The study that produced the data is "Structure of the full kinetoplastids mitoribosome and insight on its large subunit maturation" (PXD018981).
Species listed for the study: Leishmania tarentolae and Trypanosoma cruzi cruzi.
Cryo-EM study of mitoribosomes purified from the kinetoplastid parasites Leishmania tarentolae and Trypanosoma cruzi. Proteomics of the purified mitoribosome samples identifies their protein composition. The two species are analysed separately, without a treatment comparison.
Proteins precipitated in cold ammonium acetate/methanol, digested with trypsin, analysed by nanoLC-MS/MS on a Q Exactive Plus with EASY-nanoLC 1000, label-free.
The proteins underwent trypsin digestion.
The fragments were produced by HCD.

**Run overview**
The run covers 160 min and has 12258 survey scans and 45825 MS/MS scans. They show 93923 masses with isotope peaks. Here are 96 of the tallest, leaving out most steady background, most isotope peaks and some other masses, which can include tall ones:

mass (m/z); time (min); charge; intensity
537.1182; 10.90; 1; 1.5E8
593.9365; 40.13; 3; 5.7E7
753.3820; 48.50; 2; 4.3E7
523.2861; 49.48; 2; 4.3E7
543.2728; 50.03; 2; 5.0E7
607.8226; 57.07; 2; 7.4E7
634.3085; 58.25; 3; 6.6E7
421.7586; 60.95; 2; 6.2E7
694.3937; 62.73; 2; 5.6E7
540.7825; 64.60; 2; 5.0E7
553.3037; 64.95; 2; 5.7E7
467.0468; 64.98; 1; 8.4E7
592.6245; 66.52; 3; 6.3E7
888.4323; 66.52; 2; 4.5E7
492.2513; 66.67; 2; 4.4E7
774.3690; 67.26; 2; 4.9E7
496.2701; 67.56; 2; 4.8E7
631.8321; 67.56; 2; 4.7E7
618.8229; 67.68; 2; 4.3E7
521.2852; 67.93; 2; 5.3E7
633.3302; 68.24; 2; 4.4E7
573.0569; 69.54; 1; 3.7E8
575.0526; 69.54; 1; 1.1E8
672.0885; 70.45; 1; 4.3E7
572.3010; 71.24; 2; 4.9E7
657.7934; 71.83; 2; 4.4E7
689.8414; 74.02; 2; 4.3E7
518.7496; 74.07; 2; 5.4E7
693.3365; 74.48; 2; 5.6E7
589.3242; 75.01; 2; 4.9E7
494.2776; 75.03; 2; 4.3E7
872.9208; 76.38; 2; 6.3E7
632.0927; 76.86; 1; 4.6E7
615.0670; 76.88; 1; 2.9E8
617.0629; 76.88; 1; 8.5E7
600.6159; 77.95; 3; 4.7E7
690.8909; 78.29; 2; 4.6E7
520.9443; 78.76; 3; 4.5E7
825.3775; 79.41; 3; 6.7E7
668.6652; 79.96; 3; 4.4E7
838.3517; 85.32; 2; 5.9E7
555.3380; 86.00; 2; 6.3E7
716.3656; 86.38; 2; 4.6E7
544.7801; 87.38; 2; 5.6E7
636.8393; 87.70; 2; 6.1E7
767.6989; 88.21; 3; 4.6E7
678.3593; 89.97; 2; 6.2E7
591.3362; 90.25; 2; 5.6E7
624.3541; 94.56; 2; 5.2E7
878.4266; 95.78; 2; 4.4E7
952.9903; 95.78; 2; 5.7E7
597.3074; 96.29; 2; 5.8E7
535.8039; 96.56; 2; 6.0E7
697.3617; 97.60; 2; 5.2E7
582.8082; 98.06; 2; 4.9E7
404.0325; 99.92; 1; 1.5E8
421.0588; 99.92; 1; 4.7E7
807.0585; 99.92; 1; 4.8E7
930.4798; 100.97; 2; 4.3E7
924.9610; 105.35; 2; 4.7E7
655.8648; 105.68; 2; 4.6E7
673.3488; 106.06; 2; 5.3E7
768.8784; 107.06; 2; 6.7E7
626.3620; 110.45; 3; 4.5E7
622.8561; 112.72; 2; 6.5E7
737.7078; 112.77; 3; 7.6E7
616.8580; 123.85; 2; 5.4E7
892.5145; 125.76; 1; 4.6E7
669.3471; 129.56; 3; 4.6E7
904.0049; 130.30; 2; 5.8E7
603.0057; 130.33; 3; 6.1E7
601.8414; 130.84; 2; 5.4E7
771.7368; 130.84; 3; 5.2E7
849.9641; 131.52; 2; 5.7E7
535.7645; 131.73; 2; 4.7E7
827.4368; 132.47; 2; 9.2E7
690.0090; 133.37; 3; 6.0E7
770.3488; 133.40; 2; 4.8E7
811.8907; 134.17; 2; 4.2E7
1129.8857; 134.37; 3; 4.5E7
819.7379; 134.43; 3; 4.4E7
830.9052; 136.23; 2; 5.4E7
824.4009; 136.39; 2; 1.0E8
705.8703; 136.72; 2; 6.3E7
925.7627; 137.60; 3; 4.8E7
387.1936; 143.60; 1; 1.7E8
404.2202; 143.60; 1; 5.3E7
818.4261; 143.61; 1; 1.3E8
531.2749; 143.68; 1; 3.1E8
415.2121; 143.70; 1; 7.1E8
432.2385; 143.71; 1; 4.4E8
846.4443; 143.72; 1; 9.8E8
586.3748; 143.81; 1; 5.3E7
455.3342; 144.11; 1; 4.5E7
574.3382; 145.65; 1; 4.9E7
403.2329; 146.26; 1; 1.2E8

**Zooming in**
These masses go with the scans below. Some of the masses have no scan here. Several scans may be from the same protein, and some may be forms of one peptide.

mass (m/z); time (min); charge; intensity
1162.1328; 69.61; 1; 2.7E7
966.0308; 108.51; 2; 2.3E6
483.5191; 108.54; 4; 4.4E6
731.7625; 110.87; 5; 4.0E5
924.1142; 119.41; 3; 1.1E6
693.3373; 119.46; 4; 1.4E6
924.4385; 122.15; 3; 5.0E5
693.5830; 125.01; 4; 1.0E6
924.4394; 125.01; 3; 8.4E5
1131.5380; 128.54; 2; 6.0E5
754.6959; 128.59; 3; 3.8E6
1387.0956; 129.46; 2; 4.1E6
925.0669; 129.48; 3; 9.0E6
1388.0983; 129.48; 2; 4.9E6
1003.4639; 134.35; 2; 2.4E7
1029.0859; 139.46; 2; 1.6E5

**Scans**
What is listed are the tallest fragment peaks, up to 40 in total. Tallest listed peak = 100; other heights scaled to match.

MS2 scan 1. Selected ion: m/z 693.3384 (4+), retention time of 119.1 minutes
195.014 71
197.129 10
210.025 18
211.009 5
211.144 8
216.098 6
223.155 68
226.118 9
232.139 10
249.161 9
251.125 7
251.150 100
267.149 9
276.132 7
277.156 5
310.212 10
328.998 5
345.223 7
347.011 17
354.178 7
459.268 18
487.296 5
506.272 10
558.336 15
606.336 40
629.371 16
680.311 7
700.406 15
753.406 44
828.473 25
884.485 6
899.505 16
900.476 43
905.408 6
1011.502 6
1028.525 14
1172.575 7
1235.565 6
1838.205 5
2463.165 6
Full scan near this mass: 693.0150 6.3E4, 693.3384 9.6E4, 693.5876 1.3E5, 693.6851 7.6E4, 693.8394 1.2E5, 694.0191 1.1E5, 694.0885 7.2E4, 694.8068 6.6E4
Sequence: HLPGTVGMAHSGPNQNGSQFFFNLGR (very likely)
Fragment ions:
LP internal: 211.144
SQ internal: 216.098
a2: 223.155
y2: 232.139
b2: 251.150
QF internal: 276.132
y3: 345.223
y4: 459.268
b5: 506.272
y5: 606.336
y6: 753.406
y7: 900.476
y8-NH3: 1011.502
y8: 1028.525
y10: 1172.575

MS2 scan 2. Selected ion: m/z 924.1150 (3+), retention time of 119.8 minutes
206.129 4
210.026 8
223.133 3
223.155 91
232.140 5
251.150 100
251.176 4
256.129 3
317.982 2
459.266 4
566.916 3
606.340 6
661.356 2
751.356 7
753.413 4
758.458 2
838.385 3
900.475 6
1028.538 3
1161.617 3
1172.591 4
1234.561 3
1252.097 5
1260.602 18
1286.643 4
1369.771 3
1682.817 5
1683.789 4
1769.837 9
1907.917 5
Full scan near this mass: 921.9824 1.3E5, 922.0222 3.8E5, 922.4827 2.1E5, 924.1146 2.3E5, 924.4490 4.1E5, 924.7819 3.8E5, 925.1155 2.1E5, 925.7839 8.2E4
The same neutral mass as scan 1, at another charge. Shared peaks include scan 1's b2, y2, y4, y5, y6, y7, y8 and y10.
Sequence: HLPGTVGMAHSGPNQNGSQFFFNLGR (very likely)
Fragment ions:
a2: 223.155
y2: 232.140
b2: 251.150
PGT internal: 256.129
y4: 459.266
y5: 606.340
y6: 753.413
y7: 900.475
y8: 1028.538
y10: 1172.591
y24-NH3^2: 1252.097
y24^2: 1260.602
y11: 1286.643
y15: 1682.817
y16: 1769.837

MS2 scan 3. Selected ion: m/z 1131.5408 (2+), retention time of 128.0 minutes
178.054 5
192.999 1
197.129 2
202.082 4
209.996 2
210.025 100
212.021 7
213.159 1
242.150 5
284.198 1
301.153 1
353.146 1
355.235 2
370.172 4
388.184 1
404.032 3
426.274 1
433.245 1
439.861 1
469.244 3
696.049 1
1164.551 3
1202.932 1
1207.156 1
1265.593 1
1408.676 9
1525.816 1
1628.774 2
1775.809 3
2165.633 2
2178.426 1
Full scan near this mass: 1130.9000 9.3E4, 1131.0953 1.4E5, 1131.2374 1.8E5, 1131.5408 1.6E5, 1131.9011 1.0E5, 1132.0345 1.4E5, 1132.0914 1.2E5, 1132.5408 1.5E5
Sequence: SNVSVFGYPFPDESFEGKAGK (very likely)
Fragment ions:
b2: 202.082
b3: 301.153
b4-H2O: 370.172
b4: 388.184
b5-H2O: 469.244
y11: 1164.551
y13: 1408.676
y15: 1628.774
y16: 1775.809

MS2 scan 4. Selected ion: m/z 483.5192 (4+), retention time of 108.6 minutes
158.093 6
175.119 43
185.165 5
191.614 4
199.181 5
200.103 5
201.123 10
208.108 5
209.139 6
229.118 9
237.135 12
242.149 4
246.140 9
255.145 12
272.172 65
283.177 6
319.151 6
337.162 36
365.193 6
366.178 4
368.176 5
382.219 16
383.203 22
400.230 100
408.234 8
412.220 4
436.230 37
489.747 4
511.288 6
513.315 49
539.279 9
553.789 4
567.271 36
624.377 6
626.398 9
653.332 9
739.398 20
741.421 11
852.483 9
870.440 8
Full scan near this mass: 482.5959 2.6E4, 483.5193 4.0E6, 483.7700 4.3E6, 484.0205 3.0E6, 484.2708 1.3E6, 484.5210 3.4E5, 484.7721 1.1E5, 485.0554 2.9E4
Sequence: AQHVMPGKEVLDLIQPR (near certain)
Fragment ions:
y1-NH3: 158.093
y1: 175.119
b2: 200.103
EV-CO internal: 201.123
HV-CO internal: 209.139
EV internal: 229.118
HV internal: 237.135
IQ internal: 242.149
y2-NH3: 255.145
y2: 272.172
PGK internal: 283.177
b3-H2O: 319.151
b3: 337.162
QHV internal: 365.193
HVM internal: 368.176
y3-H2O: 382.219
y3-NH3: 383.203
y3: 400.230
a4: 408.234
PGKE internal: 412.220
b4: 436.230
b9^2: 489.747
PGKEV internal: 511.288
y4: 513.315
b10^2: 539.279
b5: 567.271
y5: 626.398
b12^2: 653.332
y6: 741.421

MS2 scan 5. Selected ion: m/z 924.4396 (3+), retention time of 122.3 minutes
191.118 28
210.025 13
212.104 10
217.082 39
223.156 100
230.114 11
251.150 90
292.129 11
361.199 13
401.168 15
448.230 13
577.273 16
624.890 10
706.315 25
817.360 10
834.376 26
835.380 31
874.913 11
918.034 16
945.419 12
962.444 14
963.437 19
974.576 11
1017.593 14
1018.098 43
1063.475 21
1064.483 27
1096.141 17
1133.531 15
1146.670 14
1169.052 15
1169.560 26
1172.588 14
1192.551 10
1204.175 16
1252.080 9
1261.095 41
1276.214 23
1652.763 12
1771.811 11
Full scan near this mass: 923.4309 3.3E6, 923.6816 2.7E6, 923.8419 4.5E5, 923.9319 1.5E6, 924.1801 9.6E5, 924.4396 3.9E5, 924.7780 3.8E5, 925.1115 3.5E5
Sequence: HLPGTVGMAHSGPNQN(deam)GSQFFFNLGR (toss-up); alternatively HLPGTVGMAHSGPN(deam)QNGSQFFFNLGR (long shot)
Positional isomers that this scan does not fully resolve.
Fragment ions, taking the likeliest candidate:
a2: 223.156
b2: 251.150
y17-H2O^2: 945.419
y21^2: 1133.531
y10: 1172.588
y24-H2O^2: 1252.080
y24^2: 1261.095

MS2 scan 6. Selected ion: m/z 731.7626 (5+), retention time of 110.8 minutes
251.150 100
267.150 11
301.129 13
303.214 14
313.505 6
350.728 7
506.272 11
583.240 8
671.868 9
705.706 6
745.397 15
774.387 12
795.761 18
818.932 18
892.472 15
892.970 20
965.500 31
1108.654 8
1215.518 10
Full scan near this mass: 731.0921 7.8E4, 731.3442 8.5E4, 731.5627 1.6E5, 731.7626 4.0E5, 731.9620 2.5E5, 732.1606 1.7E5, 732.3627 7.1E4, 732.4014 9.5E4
Sequence: HLPGTVGMAHSGPNQNGSQFFFNLGRNEQLDRK via the M+1 peak (toss-up)
Fragment ions:
b2: 251.150
y2: 303.214
b5: 506.272
y11^2: 671.868
y12^2: 745.397
y13^2: 818.932
y14^2: 892.472
y14^2 13C: 892.970

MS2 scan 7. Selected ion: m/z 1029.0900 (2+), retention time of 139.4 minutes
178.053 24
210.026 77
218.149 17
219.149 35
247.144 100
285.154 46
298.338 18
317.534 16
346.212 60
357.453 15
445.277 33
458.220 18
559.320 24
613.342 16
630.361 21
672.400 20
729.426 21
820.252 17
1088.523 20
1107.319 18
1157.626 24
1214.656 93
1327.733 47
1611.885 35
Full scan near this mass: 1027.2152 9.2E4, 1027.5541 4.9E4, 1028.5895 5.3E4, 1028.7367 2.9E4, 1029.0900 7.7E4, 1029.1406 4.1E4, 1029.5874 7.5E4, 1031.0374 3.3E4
Sequence: FVVVGQVLGGWEIINQVAK via the M+1 peak (near certain)
Fragment ions:
y2: 218.149
a2: 219.149
b2: 247.144
VGQ internal: 285.154
b3: 346.212
b4: 445.277
y5: 559.320
b6-NH3: 613.342
b6: 630.361
y6: 672.400
b7: 729.426
y10: 1157.626
y11: 1214.656
y12: 1327.733
b15: 1611.885

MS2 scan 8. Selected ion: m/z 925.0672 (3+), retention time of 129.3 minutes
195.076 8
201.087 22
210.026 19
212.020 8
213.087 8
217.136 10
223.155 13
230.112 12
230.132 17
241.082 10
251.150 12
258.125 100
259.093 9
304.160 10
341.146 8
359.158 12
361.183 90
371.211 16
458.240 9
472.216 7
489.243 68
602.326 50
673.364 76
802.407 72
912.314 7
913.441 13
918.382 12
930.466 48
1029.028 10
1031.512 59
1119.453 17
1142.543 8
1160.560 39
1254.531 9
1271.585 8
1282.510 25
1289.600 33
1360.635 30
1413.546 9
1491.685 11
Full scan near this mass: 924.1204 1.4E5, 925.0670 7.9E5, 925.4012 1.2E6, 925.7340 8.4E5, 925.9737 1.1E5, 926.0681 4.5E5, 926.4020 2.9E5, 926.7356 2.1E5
Sequence: AWISDC(cam)GQSGGYMAEETQEALQGER (near certain)
Fragment ions:
AE internal: 201.087
TQ internal: 230.112
a2: 230.132
EE-H2O internal: 241.082
b2: 258.125
EE internal: 259.093
y2: 304.160
ETQ-H2O internal: 341.146
ETQ internal: 359.158
y3: 361.183
b3: 371.211
b4: 458.240
y4-NH3: 472.216
y4: 489.243
y5: 602.326
y6: 673.364
y7: 802.407
y8-NH3: 913.441
b8: 918.382
y8: 930.466
y9: 1031.512
b11: 1119.453
y10-H2O: 1142.543
y10: 1160.560
a12: 1254.531
y11-H2O: 1271.585
b12: 1282.510
y11: 1289.600
y12: 1360.635
b13: 1413.546
y13: 1491.685

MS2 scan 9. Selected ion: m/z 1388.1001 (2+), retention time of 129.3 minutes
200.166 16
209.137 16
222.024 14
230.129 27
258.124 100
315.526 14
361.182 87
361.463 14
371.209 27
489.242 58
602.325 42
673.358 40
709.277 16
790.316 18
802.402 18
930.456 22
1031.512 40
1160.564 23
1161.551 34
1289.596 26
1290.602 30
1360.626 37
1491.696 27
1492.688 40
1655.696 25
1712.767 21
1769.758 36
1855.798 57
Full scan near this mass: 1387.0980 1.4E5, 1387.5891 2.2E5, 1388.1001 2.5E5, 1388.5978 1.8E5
Sequence: AWISDC(cam)GQSGGYMAEETQEALQGER via the M+2 peak (near certain)
Fragment ions:
a2: 230.129
b2: 258.124
y3: 361.182
b3: 371.209
y4: 489.242
y5: 602.325
y6: 673.358
b7: 790.316
y7: 802.402
y8: 930.456
y9: 1031.512
y10: 1160.564
y11: 1289.596
y11 13C: 1290.602
y12: 1360.626
y13: 1491.696
y13 13C: 1492.688
y17: 1855.798

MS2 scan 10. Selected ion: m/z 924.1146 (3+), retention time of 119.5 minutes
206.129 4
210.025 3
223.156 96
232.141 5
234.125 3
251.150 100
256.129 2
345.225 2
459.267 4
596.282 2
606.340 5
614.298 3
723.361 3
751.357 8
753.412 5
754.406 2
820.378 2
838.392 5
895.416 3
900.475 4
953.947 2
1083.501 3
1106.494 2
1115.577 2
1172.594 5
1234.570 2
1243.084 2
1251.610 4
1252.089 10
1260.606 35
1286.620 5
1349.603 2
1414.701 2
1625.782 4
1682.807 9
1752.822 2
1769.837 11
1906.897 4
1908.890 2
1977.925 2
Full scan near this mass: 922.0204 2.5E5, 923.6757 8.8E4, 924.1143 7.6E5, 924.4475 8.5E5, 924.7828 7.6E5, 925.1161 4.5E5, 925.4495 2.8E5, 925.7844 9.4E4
Same precursor as scan 2 and at about the same time. The peaks in common include that scan's y5, y6, y7, y10, y11, y15, y16 and y24^2.
Sequence: HLPGTVGMAHSGPNQNGSQFFFNLGR (near certain)
Fragment ions:
a2: 223.156
y2: 232.141
b2: 251.150
PGT internal: 256.129
y3: 345.225
y4: 459.267
y5: 606.340
y6: 753.412
y7: 900.475
y17^2: 953.947
y20^2: 1083.501
y9: 1115.577
y10: 1172.594
y24-H2O^2: 1251.610
y24-NH3^2: 1252.089
y24^2: 1260.606
y11: 1286.620
y12: 1414.701
y14: 1625.782
y15: 1682.807
y16-NH3: 1752.822
y16: 1769.837
y17: 1906.897
y18: 1977.925

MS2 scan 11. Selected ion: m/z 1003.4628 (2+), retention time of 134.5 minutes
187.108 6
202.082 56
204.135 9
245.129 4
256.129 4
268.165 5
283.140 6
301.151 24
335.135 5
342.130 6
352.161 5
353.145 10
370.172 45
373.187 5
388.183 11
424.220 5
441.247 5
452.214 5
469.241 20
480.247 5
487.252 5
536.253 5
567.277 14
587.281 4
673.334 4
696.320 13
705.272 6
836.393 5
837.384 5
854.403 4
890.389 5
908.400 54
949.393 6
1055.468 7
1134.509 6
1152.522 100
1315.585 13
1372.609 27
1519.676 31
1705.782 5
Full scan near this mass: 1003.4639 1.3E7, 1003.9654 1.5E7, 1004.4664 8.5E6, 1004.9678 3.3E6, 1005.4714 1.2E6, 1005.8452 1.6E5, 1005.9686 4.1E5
Against scan 3, the neutral mass is about 256.16 Da lighter. Recurring here: scan 3's b2, b3 and b4. Moved by the same mass: that scan's y11 to 908.400 (y8 here), y13 to 1152.522 (y10 here), y15 to 1372.609 (y12 here), y16 to 1519.676 (y13 here).
Sequence: SNVSVFGYPFPDESFEGK (near certain)
Fragment ions:
y2-NH3: 187.108
b2: 202.082
y2: 204.135
PF internal: 245.129
b3-H2O: 283.140
b3: 301.151
PDE internal: 342.130
b4-H2O: 370.172
b4: 388.183
b5-H2O: 469.241
y4: 480.247
b5: 487.252
y5: 567.277
b7-H2O: 673.334
y6: 696.320
PDESFE internal: 705.272
b8-H2O: 836.393
b8-NH3: 837.384
b8: 854.403
y8-H2O: 890.389
y8: 908.400
y9: 1055.468
y10-H2O: 1134.509
y10: 1152.522
y11: 1315.585
y12: 1372.609
y13: 1519.676
y15: 1705.782

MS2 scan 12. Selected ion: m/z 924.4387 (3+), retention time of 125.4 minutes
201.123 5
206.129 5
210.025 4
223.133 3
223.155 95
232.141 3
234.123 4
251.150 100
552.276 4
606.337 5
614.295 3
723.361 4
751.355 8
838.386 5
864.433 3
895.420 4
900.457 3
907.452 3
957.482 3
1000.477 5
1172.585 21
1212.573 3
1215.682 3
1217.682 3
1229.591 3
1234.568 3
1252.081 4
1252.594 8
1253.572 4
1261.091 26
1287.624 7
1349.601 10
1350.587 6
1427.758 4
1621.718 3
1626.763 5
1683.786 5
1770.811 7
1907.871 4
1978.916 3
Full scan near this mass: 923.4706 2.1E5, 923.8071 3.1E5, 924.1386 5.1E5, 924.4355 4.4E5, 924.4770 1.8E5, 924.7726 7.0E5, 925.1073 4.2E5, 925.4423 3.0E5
Compared with scan 1, this peptide measures about 0.97 Da heavier. Recurring here: scan 1's b2, y2, y5, y7 and y10.
Sequence: HLPGTVGMAHSGPNQN(deam)GSQFFFNLGR (very likely)
Fragment ions:
TV internal: 201.123
a2: 223.155
y2: 232.141
b2: 251.150
y5: 606.337
b9: 864.433
y7: 900.457
y10: 1172.585
y23^2: 1212.573
y24-H2O^2: 1252.081
y24-NH3^2: 1252.594
y24^2: 1261.091
y11: 1287.624
y14: 1626.763
y15: 1683.786
y16: 1770.811
y17: 1907.871
y18: 1978.916

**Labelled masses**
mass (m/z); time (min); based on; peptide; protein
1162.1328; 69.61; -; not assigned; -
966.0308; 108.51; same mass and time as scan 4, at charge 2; AQHVMPGKEVLDLIQPR; Peptidyl-prolyl cis-trans isomerase (A0A640KGD5)
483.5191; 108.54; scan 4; AQHVMPGKEVLDLIQPR; Peptidyl-prolyl cis-trans isomerase (A0A640KGD5)
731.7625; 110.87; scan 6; HLPGTVGMAHSGPNQNGSQFFFNLGRNEQLDRK via the M+1 peak (uncertain); Peptidyl-prolyl cis-trans isomerase (A0A640KGD5), if the peptide is right
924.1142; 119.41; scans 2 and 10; HLPGTVGMAHSGPNQNGSQFFFNLGR; Peptidyl-prolyl cis-trans isomerase (A0A640KGD5)
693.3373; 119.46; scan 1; HLPGTVGMAHSGPNQNGSQFFFNLGR; Peptidyl-prolyl cis-trans isomerase (A0A640KGD5)
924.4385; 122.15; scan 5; HLPGTVGMAHSGPNQN(deam)GSQFFFNLGR (only a guess); Peptidyl-prolyl cis-trans isomerase (A0A640KGD5), if the peptide is right
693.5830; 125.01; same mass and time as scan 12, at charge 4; HLPGTVGMAHSGPNQN(deam)GSQFFFNLGR; Peptidyl-prolyl cis-trans isomerase (A0A640KGD5)
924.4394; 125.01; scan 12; HLPGTVGMAHSGPNQN(deam)GSQFFFNLGR; Peptidyl-prolyl cis-trans isomerase (A0A640KGD5)
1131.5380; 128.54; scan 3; SNVSVFGYPFPDESFEGKAGK; Peptidyl-prolyl cis-trans isomerase (A0A640KGD5)
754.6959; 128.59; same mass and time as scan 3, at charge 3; SNVSVFGYPFPDESFEGKAGK; Peptidyl-prolyl cis-trans isomerase (A0A640KGD5)
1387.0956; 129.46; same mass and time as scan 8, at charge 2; AWISDC(cam)GQSGGYMAEETQEALQGER; Peptidyl-prolyl cis-trans isomerase (A0A640KGD5)
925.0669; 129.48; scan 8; AWISDC(cam)GQSGGYMAEETQEALQGER; Peptidyl-prolyl cis-trans isomerase (A0A640KGD5)
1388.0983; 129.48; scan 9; AWISDC(cam)GQSGGYMAEETQEALQGER via the M+2 peak; Peptidyl-prolyl cis-trans isomerase (A0A640KGD5)
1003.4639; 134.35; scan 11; SNVSVFGYPFPDESFEGK; Peptidyl-prolyl cis-trans isomerase (A0A640KGD5)
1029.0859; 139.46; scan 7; FVVVGQVLGGWEIINQVAK via the M+1 peak; Peptidyl-prolyl cis-trans isomerase (A0A640KGD5)

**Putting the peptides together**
- Scans 1, 2, 3, 4, 7, 8, 9, 10, 11 and 12: 6 peptides of Peptidyl-prolyl cis-trans isomerase (LtaPh_2214200, A0A640KGD5). These scans cover residues 102-148, 156-174 and 187-228 of its 229 residues. Scans 5 and 6 may belong here too.